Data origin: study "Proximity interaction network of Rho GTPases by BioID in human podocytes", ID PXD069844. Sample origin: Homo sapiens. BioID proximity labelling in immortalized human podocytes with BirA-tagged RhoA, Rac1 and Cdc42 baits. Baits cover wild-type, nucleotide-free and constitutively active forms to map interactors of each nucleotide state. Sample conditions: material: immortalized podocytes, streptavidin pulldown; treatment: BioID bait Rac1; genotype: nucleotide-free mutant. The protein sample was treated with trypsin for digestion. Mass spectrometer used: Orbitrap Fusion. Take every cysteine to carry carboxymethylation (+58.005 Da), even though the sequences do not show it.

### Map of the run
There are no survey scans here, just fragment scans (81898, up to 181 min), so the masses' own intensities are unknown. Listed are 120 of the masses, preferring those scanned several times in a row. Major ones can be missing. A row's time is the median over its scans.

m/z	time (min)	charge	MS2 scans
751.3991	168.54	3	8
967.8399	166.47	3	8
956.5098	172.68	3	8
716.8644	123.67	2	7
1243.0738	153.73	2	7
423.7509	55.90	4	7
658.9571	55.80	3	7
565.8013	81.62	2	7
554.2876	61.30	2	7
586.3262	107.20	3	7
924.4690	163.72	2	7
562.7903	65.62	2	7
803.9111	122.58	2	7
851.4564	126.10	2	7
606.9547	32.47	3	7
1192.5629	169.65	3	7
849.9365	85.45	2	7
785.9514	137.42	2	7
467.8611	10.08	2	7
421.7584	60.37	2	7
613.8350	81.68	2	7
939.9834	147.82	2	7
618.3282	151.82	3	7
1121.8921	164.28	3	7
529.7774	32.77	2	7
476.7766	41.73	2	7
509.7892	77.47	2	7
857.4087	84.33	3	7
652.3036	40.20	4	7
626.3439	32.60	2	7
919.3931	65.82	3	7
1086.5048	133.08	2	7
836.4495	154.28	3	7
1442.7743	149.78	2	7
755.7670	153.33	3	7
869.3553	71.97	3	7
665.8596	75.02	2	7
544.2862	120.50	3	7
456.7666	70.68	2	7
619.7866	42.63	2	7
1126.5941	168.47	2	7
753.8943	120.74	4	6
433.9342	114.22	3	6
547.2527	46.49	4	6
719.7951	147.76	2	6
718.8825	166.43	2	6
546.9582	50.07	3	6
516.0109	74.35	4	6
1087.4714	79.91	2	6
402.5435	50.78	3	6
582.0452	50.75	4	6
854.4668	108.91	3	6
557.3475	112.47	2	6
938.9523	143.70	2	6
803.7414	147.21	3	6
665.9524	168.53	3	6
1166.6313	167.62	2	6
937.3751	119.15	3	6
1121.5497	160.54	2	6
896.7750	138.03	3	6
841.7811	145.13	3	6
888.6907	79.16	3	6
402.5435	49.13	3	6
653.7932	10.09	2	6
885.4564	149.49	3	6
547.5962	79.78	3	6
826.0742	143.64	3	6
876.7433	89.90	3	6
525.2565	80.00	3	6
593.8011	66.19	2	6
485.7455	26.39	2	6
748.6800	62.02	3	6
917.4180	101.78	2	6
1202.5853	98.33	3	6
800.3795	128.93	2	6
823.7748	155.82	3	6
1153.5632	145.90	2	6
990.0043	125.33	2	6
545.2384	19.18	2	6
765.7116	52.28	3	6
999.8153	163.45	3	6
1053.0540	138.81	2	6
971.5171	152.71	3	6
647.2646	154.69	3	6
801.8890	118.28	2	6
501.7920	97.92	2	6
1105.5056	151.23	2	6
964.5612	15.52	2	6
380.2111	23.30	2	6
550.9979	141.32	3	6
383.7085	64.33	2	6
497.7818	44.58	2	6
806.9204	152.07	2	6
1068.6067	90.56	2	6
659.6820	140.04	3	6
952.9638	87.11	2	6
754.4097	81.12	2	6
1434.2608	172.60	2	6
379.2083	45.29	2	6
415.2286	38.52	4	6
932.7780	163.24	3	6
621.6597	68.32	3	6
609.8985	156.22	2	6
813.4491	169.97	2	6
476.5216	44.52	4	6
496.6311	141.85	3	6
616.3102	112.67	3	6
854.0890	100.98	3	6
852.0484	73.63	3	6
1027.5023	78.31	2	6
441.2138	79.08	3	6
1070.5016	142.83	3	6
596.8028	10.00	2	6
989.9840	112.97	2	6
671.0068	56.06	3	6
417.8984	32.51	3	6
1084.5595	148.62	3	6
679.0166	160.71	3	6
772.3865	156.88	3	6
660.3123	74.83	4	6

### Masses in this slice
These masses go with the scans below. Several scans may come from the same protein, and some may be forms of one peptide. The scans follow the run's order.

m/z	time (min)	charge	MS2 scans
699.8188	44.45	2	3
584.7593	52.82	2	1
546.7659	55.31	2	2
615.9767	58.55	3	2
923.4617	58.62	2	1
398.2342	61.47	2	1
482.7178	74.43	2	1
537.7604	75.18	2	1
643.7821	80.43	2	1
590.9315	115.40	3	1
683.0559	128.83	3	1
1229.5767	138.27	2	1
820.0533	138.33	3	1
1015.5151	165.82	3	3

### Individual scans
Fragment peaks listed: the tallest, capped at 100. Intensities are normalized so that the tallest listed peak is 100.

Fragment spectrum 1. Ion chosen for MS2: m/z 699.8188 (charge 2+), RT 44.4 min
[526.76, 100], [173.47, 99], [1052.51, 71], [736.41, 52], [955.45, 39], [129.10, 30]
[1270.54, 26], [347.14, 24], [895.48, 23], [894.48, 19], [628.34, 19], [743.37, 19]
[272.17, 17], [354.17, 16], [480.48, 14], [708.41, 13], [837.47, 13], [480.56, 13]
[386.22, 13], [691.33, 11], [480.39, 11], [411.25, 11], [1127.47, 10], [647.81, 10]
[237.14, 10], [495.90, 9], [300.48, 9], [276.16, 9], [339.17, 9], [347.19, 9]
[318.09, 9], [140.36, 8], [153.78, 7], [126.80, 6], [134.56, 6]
Fragment ions:
272.17: y2
347.14: b3
386.22: y3
526.76: y9++
628.34: y5
743.37: y6
955.45: y8
1052.51: y9
1127.47: b10
1270.54: y11
Likeliest peptide: KGCPPDDIENPR
Posterior probability: 0.99
Could also be: -
Protein: Integrin beta-1 (ITGB1, P05556)

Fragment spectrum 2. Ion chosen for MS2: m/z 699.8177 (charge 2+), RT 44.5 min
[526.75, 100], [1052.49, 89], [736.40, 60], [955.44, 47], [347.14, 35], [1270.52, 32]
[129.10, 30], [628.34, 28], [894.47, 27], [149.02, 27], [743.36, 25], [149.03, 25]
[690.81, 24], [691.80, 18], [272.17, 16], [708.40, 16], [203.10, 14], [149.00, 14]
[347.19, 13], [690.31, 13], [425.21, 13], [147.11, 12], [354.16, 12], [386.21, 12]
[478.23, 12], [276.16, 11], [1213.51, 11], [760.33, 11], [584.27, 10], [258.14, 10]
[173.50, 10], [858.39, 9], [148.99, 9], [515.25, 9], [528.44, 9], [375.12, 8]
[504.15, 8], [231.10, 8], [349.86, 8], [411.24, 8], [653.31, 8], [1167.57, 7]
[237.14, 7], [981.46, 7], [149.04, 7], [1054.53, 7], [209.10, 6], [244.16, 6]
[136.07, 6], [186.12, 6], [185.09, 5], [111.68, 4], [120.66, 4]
The same precursor as scan 1 and at about the same time. The peaks in common include scan 1's y2, y3, y5, y6, y8, y9, y9++ and y11.
Fragment ions:
186.12: b2
272.17: y2
347.14: b3
386.21: y3
478.23: y8++
515.25: y4
526.75: y9++
628.34: y5
690.81: prec-H2O++
743.36: y6
858.39: y7
955.44: y8
1052.49: y9
1213.51: y10
1270.52: y11
Likeliest peptide: KGCPPDDIENPR
Posterior probability: 0.99
Could also be: -
Protein: Integrin beta-1 (ITGB1, P05556)

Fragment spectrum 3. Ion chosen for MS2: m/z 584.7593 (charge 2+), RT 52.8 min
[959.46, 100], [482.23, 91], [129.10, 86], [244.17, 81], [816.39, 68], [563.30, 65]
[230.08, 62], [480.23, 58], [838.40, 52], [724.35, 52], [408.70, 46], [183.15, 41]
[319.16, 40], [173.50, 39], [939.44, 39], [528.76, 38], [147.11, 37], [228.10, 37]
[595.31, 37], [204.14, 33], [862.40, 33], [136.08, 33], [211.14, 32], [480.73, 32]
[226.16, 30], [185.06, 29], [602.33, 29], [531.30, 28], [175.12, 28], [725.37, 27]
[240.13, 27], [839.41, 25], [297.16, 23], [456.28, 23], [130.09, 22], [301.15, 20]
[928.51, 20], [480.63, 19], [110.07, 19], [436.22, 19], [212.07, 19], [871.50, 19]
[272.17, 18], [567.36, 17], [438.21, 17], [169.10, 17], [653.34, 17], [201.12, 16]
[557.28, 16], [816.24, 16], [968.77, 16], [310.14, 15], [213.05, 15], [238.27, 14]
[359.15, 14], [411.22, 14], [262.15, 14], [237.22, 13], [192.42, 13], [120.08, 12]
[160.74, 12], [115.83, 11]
Fragment ions:
129.10: y1-H2O
130.09: y1-NH3
136.08: Imm-Y
147.11: y1
204.14: y2
212.07: b2-H2O
213.05: b2-NH3
230.08: b2
301.15: y3-H2O
319.16: y3
482.23: y4
595.31: y5
724.35: y6
838.40: y7
939.44: y8
Likeliest peptide: DNTNEIYS(+27.99)GK
Posterior probability: 0.90
Could also be: -
Protein: Integrin beta-1 (ITGB1, P05556)

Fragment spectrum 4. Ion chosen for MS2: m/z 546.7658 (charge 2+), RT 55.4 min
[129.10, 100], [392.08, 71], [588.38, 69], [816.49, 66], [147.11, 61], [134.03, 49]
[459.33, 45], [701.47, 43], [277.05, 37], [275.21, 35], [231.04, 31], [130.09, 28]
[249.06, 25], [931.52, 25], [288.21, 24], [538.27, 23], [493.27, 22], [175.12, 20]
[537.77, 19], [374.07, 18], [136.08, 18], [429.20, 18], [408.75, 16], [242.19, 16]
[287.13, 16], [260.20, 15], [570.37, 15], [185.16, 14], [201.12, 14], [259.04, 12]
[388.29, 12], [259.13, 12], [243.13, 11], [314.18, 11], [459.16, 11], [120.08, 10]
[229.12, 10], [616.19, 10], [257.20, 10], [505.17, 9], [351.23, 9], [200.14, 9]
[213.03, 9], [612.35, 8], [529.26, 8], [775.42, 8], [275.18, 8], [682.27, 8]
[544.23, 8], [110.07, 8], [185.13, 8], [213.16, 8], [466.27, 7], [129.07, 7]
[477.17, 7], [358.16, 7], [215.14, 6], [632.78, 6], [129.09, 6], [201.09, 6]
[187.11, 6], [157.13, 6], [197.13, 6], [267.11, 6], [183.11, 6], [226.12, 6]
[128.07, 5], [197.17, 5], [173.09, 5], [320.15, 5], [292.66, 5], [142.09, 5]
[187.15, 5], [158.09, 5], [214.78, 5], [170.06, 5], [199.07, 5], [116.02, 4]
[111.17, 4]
Fragment ions:
129.10: y1-H2O
130.09: y1-NH3
134.03: a1
147.11: y1
157.13: internal-AL-CO
173.09: internal-EA-CO
185.13: internal-AL
201.09: internal-EA
201.12: internal-DL-CO
215.14: internal-LE-CO
229.12: internal-DL
242.19: internal-LK
243.13: internal-LE
249.06: a2
257.20: y2-H2O
259.04: b2-H2O
275.21: y2
277.05: b2
314.18: internal-LEA
351.23: y6++
358.16: internal-DLE
374.07: b3-H2O
388.29: y3
392.08: b3
408.75: y7++
429.20: internal-DLEA
459.33: y4
466.27: y8++
477.17: a4
505.17: b4
537.77: prec-H2O++
538.27: prec-NH3++
570.37: y5-H2O
588.38: y5
616.19: b5-H2O
701.47: y6
816.49: y7
931.52: y8
Likeliest peptide: CDDLEALKK
Posterior probability: 0.99
Could also be: -
Protein: Integrin beta-1 (ITGB1, P05556)

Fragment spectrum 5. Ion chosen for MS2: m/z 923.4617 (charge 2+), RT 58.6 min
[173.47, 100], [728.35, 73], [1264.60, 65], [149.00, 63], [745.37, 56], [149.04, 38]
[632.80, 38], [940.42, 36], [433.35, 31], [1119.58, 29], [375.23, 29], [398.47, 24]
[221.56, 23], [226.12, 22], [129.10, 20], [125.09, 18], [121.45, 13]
Fragment ions:
129.10: y1-H2O
226.12: b2-H2O
632.80: y11++
728.35: y6
745.37: y13++
940.42: y8
1264.60: y11
Likeliest peptide: DKLPQPVQPDPVSHCK
Posterior probability: 0.90
Could also be: -
Protein: Integrin beta-1 (ITGB1, P05556)

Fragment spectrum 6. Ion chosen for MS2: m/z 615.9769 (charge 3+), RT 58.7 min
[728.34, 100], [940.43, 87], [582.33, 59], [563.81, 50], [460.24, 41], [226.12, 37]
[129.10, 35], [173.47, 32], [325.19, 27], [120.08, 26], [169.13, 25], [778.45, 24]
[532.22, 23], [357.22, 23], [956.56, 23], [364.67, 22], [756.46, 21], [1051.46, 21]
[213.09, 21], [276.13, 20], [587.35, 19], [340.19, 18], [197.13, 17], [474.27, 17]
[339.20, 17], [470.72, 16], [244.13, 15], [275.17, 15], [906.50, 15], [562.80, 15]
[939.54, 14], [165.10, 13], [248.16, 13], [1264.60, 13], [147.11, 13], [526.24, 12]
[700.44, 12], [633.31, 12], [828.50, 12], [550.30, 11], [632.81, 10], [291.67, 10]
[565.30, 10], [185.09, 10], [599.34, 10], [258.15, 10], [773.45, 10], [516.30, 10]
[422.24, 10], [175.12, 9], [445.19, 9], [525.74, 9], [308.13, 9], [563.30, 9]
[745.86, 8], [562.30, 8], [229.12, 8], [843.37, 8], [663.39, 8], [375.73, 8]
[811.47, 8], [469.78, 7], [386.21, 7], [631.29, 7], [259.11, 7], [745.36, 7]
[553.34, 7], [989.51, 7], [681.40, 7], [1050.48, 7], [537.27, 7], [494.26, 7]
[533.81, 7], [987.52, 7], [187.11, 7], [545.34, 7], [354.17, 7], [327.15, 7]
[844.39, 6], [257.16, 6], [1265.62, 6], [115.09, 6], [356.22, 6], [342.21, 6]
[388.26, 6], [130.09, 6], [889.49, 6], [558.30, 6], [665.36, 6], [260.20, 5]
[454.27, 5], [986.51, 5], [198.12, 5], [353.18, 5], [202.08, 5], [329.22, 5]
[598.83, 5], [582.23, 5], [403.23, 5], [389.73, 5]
The same neutral mass as scan 5, in a different charge state and at about the same time. Recurring here: that scan's y6, y8, y11, y11++ and y13++.
Fragment ions:
129.10: y1-H2O
130.09: y1-NH3
147.11: y1
169.13: internal-PV-CO
185.09: internal-PD-CO
187.11: internal-VS
197.13: internal-PV
213.09: internal-PD
226.12: b2-H2O
244.13: b2
291.67: b5++
308.13: y2
325.19: internal-QPV
329.22: a3
339.20: b3-H2O
340.19: b6++
357.22: b3
364.67: y6++
389.73: b7++
422.24: internal-PQPV
445.19: y3
454.27: b4
470.72: y8++
525.74: y9-H2O++
526.24: y9-NH3++
532.22: y4
537.27: internal-PVQPD
550.30: internal-PQPVQ
565.30: b5-NH3
582.33: b5
631.29: y5
632.81: y11++
633.31: y11++ 13C
728.34: y6
745.36: y13++
745.86: y13++ 13C
778.45: b7
843.37: y7
889.49: b8-NH3
906.50: b8
940.43: y8
1050.48: y9-H2O
1051.46: y9-NH3
1264.60: y11
Likeliest peptide: DKLPQPVQPDPVSHCK
Posterior probability: 0.99
Could also be: -
Protein: Integrin beta-1 (ITGB1, P05556)

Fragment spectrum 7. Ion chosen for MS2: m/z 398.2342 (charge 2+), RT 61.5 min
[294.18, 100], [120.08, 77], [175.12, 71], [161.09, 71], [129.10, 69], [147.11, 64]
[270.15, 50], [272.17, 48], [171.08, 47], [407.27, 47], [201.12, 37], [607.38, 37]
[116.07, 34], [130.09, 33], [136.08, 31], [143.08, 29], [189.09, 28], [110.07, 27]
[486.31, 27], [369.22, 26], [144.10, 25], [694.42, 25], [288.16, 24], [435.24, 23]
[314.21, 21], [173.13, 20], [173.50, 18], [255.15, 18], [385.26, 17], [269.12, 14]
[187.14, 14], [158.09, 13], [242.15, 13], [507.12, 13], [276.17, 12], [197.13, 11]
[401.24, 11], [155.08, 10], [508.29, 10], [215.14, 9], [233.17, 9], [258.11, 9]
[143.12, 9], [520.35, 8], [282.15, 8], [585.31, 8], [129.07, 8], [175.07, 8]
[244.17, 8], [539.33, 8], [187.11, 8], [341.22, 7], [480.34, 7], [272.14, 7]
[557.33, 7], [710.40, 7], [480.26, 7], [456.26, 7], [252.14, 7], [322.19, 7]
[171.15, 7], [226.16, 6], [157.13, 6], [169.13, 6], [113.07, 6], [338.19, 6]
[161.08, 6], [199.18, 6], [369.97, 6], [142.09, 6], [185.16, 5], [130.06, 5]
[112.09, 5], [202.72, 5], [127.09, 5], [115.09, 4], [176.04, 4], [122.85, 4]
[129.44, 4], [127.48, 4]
Fragment ions:
120.08: Imm-F
129.10: y1-H2O
130.09: y1-NH3
147.11: y1
161.09: a2
171.08: b2-H2O
189.09: b2
258.11: b3-H2O
270.15: internal-SSI-H2O
276.17: y2-H2O
288.16: internal-SSI
294.18: y2
314.21: internal-SII
401.24: internal-SSII
407.27: y3
520.35: y4
607.38: y5
694.42: y6
Likeliest peptide: TSSIIFK
Posterior probability: 0.99
Could also be: -
Protein: Cation-independent mannose-6-phosphate receptor (IGF2R, P11717)

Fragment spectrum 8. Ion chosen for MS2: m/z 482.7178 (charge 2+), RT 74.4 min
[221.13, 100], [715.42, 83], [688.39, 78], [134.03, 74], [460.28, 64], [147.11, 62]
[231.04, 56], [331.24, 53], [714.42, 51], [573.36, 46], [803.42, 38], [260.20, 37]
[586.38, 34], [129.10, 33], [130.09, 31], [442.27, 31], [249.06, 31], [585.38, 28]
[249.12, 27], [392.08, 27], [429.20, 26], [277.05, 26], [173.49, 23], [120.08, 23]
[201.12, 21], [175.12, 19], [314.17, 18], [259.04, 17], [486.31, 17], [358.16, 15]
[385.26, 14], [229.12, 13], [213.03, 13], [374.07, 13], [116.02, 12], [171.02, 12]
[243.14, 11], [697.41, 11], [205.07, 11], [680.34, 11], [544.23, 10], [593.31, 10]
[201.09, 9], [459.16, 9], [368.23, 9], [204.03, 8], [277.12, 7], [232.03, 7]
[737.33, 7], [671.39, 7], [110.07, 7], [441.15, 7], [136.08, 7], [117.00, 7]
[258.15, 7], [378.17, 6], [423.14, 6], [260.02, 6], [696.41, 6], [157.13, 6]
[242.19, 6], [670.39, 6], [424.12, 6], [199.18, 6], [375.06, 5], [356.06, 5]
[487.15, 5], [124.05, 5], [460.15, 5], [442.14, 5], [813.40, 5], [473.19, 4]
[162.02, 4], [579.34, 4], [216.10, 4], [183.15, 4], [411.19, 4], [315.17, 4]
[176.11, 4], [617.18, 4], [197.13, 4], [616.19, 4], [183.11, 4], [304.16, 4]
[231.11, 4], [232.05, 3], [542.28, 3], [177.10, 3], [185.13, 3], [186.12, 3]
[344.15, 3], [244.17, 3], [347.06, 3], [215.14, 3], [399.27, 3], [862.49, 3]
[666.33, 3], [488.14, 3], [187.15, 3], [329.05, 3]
Compared with scan 4, this peptide measures about 128.10 Da lighter. Recurring here: that scan's b2, b3 and y1. Moved by the same mass: that scan's y3 to 260.20 (y2 here), y4 to 331.24 (y3 here), y5 to 460.28 (y4 here), y6 to 573.36 (y5 here), y7 to 688.39 (y6 here).
Fragment ions:
129.10: y1-H2O
130.09: y1-NH3
134.03: a1
147.11: y1
242.19: y2-H2O
249.06: a2
259.04: b2-H2O
260.20: y2
277.05: b2
314.17: internal-LEA
331.24: y3
344.15: internal-DDL
358.16: internal-DLE
374.07: b3-H2O
392.08: b3
429.20: internal-DLEA
442.27: y4-H2O
460.28: y4
473.19: internal-DDLE
487.15: b4-H2O
573.36: y5
616.19: b5-H2O
688.39: y6
803.42: y7
Likeliest peptide: CDDLEALK
Posterior probability: 0.99
Could also be: -
Protein: Integrin beta-1 (ITGB1, P05556)
Probably co-isolated: TFEVTPIR [z=2] - y1 175.12, b2 249.12, b3 378.17, y3 385.26, y4 486.31, y5 585.38, y6 714.42

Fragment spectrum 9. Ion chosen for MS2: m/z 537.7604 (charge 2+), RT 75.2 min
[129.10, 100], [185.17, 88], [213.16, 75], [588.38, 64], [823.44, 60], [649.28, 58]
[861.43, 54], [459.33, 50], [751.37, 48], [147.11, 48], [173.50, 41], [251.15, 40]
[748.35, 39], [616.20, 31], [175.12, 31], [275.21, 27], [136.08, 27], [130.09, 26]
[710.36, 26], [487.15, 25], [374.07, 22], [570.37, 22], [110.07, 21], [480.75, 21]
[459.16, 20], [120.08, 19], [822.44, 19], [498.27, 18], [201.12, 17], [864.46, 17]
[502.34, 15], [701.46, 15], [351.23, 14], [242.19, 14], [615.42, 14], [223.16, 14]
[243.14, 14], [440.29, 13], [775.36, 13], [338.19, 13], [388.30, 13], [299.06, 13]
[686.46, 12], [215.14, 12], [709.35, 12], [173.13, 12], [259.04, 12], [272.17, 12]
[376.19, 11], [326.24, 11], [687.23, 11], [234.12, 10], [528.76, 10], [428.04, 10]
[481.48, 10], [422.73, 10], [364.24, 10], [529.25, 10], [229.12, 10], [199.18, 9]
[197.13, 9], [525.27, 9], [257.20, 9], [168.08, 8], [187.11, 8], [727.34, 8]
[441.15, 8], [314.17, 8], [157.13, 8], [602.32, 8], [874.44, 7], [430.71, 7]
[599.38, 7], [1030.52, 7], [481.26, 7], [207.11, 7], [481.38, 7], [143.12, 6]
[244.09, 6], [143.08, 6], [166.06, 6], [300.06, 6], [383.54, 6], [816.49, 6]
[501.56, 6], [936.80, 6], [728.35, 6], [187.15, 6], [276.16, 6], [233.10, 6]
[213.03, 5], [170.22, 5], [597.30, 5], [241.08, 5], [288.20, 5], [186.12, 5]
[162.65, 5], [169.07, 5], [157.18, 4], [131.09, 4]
Relative to scan 4, the neutral mass is about 18.01 Da lighter. Shared peaks include scan 4's y1, y2, y3, y4, y5, y6, y6++ and y7. Shifted by that mass: scan 4's b2 to 259.04, b3 to 374.07, b4 to 487.15.
Fragment ions:
129.10: y1-H2O
130.09: y1-NH3
131.09: y1-NH3 13C
147.11: y1
257.20: y2-H2O
259.04: b2
275.21: y2
314.17: internal-LEA
351.23: y6++
374.07: b3
388.30: y3
459.16: a4
459.33: y4
487.15: b4
528.76: prec-H2O++
529.25: prec-NH3++
570.37: y5-H2O
588.38: y5
616.20: b5
687.23: b6
701.46: y6
816.49: y7
Likeliest peptide: CD(-18.01)DLEALKK
Posterior probability: 0.90
Could also be: -
Protein: Integrin beta-1 (ITGB1, P05556)

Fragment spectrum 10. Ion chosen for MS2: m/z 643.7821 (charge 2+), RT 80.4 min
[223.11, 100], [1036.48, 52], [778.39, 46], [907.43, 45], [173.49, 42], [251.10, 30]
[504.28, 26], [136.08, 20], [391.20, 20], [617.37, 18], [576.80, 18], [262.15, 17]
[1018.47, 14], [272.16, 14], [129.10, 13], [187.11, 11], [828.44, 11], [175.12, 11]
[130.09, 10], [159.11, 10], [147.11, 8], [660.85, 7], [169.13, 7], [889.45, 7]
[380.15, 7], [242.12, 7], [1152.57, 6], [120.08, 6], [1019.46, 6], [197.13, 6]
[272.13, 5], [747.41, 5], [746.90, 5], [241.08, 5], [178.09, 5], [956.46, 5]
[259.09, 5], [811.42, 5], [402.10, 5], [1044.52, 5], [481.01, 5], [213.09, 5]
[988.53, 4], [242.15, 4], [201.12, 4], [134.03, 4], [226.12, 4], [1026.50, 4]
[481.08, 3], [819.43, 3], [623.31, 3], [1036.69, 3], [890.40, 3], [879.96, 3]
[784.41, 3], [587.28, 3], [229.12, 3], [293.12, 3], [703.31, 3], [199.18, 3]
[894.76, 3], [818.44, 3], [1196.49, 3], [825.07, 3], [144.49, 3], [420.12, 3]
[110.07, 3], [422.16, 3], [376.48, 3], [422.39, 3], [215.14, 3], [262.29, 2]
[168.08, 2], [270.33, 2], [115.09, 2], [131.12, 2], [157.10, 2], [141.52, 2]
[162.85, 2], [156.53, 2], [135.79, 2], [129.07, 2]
Fragment ions:
136.08: Imm-Y
175.12: y1
223.11: a2
241.08: internal-EE-H2O
251.10: b2
259.09: internal-EE
262.15: y2
293.12: internal-YE
380.15: b3
391.20: y3
422.16: internal-YEE
504.28: y4
617.37: y5
778.39: y6
890.40: y7-NH3
907.43: y7
1018.47: y8-H2O
1019.46: y8-NH3
1036.48: y8
Likeliest peptide: SYEECIIESR
Posterior probability: 0.99
Could also be: -
Protein: Cation-independent mannose-6-phosphate receptor (IGF2R, P11717)

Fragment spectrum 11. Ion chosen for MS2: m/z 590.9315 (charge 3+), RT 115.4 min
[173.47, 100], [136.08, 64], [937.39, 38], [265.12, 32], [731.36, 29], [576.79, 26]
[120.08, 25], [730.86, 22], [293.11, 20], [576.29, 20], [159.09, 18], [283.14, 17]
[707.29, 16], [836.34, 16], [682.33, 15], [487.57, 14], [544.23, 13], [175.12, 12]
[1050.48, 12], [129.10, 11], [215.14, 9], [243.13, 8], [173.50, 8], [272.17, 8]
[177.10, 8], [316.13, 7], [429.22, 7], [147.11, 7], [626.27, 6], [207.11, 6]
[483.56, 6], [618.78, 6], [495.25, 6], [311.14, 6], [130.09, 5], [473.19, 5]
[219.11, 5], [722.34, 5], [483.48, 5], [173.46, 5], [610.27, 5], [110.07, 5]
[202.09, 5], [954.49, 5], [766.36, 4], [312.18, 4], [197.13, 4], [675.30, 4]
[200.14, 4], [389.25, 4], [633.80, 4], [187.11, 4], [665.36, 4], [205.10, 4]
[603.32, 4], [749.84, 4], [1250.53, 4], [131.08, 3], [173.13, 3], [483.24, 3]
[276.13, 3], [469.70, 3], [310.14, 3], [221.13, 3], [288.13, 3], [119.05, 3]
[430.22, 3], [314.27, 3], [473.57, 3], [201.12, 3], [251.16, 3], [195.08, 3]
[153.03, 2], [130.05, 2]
Fragment ions:
110.07: Imm-H
136.08: Imm-Y
159.09: Imm-W
175.12: y1
265.12: a2
293.11: b2
312.18: y2
429.22: internal-IEW
473.19: y3
544.23: y4
610.27: y9-NH3++
618.78: y9++
707.29: y5
836.34: y6
937.39: y7
1050.48: y8
Likeliest peptide: YEIEWITEYACHR
Posterior probability: 0.99
Could also be: -
Protein: Cation-independent mannose-6-phosphate receptor (IGF2R, P11717)

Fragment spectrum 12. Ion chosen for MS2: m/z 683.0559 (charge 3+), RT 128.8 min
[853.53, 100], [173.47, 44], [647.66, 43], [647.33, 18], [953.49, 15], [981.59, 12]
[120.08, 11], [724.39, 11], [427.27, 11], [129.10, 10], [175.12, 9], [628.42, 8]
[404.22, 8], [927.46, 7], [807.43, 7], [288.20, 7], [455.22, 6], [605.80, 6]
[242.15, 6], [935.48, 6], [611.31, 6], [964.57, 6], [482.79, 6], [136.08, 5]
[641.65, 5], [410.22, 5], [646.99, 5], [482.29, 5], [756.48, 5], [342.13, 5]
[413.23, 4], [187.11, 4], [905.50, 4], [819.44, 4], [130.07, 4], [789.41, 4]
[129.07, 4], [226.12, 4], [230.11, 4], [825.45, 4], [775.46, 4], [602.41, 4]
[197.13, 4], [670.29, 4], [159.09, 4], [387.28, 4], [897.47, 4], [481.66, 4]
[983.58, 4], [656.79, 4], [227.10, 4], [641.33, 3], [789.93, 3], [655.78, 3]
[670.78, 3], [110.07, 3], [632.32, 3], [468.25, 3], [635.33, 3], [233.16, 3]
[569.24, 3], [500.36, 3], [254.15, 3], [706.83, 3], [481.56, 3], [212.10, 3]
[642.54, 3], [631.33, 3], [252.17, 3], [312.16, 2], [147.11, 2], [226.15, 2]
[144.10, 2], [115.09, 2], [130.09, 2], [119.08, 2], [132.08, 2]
Fragment ions:
175.12: y1
212.10: internal-TQ-H2O
226.12: internal-QP
227.10: internal-PE
230.11: internal-TQ
242.15: internal-QI
252.17: b2-H2O
288.20: y2
342.13: internal-PED
387.28: y3
404.22: b7-H2O++
413.23: b7++
427.27: y7++
455.22: internal-PEDI
468.25: b8-H2O++
500.36: y4
611.31: b5
628.42: y5
724.39: b6
756.48: y6
807.43: b7-H2O
825.45: b7
853.53: y7
935.48: b8-H2O
953.49: b8
964.57: y8-NH3
981.59: y8
Likeliest peptide: (+27.99)-LKPEDITQIQPQQLVLR
Posterior probability: 0.85
Could also be: -
Protein: Integrin beta-1 (ITGB1, P05556)

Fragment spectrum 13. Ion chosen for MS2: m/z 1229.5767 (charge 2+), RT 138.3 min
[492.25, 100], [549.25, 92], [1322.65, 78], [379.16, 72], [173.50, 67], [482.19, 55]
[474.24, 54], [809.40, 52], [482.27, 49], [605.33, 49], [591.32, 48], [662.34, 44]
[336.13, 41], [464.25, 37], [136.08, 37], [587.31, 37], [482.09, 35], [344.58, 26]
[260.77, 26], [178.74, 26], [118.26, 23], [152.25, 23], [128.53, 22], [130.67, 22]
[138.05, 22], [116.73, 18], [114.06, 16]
Fragment ions:
136.08: Imm-Y
336.13: y2
379.16: internal-SGAY
464.25: a5
474.24: b5-H2O
492.25: b5
549.25: y4
605.33: b6
662.34: y5
809.40: y6
1322.65: y11
Likeliest peptide: LSGAYLVDDSDPDTSLFINVCR
Posterior probability: 0.90
Could also be: -
Protein: Cation-independent mannose-6-phosphate receptor (IGF2R, P11717)

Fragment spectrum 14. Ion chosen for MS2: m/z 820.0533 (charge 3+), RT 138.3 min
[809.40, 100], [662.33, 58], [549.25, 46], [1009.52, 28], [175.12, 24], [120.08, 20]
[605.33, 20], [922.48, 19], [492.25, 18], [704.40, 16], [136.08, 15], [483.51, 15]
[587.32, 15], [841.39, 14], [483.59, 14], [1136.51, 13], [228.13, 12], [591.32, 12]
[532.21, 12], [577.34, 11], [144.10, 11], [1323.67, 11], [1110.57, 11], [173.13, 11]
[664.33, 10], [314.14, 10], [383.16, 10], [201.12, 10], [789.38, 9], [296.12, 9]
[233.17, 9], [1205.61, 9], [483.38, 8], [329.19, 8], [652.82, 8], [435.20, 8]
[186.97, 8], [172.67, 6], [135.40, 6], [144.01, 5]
The same neutral mass as scan 13, at another charge and at about the same time. Shared peaks include that scan's b5, b6, y4, y5 and y6.
Fragment ions:
120.08: Imm-F
136.08: Imm-Y
173.13: a2
175.12: y1
201.12: b2
228.13: internal-IN
296.12: internal-PDT-H2O
314.14: internal-PDT
329.19: b4
435.20: y3
492.25: b5
532.21: y4-NH3
549.25: y4
587.32: b6-H2O
605.33: b6
652.82: y11-H2O++
662.33: y5
704.40: b7
809.40: y6
922.48: y7
1009.52: y8
1110.57: y9
1136.51: b11
Likeliest peptide: LSGAYLVDDSDPDTSLFINVCR
Posterior probability: 0.99
Could also be: -
Protein: Cation-independent mannose-6-phosphate receptor (IGF2R, P11717)

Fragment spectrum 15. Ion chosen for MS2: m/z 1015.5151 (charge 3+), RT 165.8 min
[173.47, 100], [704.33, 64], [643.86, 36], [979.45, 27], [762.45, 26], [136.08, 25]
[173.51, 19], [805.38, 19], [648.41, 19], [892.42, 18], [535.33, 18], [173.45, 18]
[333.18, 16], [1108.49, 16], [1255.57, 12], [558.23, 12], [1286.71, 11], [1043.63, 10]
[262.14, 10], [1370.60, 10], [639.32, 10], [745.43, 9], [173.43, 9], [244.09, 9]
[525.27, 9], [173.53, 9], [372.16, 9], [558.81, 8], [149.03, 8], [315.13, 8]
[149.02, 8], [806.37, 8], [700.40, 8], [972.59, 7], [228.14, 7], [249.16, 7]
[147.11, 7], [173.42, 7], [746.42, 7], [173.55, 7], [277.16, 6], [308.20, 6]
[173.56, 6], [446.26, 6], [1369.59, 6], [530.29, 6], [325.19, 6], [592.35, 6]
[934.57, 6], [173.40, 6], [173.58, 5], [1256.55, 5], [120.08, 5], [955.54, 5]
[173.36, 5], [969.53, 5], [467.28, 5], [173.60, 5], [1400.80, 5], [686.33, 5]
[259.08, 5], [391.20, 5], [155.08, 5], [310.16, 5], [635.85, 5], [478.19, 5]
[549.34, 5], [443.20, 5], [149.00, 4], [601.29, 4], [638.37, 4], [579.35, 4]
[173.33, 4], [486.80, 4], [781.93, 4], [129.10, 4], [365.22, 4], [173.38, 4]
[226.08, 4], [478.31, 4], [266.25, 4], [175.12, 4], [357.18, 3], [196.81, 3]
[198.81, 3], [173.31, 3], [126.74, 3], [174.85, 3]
Fragment ions:
120.08: Imm-F
129.10: y1-H2O
136.08: Imm-Y
147.11: y1
228.14: b3
262.14: y2
308.20: internal-PPI
315.13: internal-ANE
325.19: b4
333.18: y3
357.18: internal-NEI
372.16: internal-PCL
446.26: y4
478.19: internal-NFES
525.27: internal-PIANE
535.33: b6
558.23: internal-PCLAD
648.41: b7
704.33: y6
745.43: b8-NH3
762.45: b8
805.38: y7
892.42: y8
972.59: b10
979.45: y9
1043.63: b11
1108.49: y10
1255.57: y11
1286.71: b13
1369.59: y12
Likeliest peptide: VAGPPILNPIANEIYLNFESSTPCLADK
Posterior probability: 0.99
Could also be: -
Protein: Cation-independent mannose-6-phosphate receptor (IGF2R, P11717)

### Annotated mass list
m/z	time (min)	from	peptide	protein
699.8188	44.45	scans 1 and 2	KGCPPDDIENPR	ITGB1
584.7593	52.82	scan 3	DNTNEIYS(+27.99)GK	ITGB1
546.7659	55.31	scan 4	CDDLEALKK	ITGB1
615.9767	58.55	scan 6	DKLPQPVQPDPVSHCK	ITGB1
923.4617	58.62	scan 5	DKLPQPVQPDPVSHCK	ITGB1
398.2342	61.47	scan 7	TSSIIFK	IGF2R
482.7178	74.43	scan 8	CDDLEALK	ITGB1
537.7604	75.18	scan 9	CD(-18.01)DLEALKK	ITGB1
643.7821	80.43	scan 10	SYEECIIESR	IGF2R
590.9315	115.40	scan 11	YEIEWITEYACHR	IGF2R
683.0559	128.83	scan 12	(+27.99)-LKPEDITQIQPQQLVLR	ITGB1
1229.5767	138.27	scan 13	LSGAYLVDDSDPDTSLFINVCR	IGF2R
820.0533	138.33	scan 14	LSGAYLVDDSDPDTSLFINVCR	IGF2R
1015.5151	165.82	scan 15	VAGPPILNPIANEIYLNFESSTPCLADK	IGF2R

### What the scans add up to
- Scans 1, 2, 3, 4, 5, 6, 8, 9 and 12: 6 peptides of Integrin beta-1 (ITGB1, P05556). These scans cover residues 64-84, 106-122, 542-551 and 677-692 of its 798 residues.
- Scans 7, 10, 11, 13, 14 and 15: 5 peptides of Cation-independent mannose-6-phosphate receptor (IGF2R, P11717). These scans cover residues 192-213, 308-320, 1727-1754, 1913-1922 and 1950-1956 of its 2491 residues.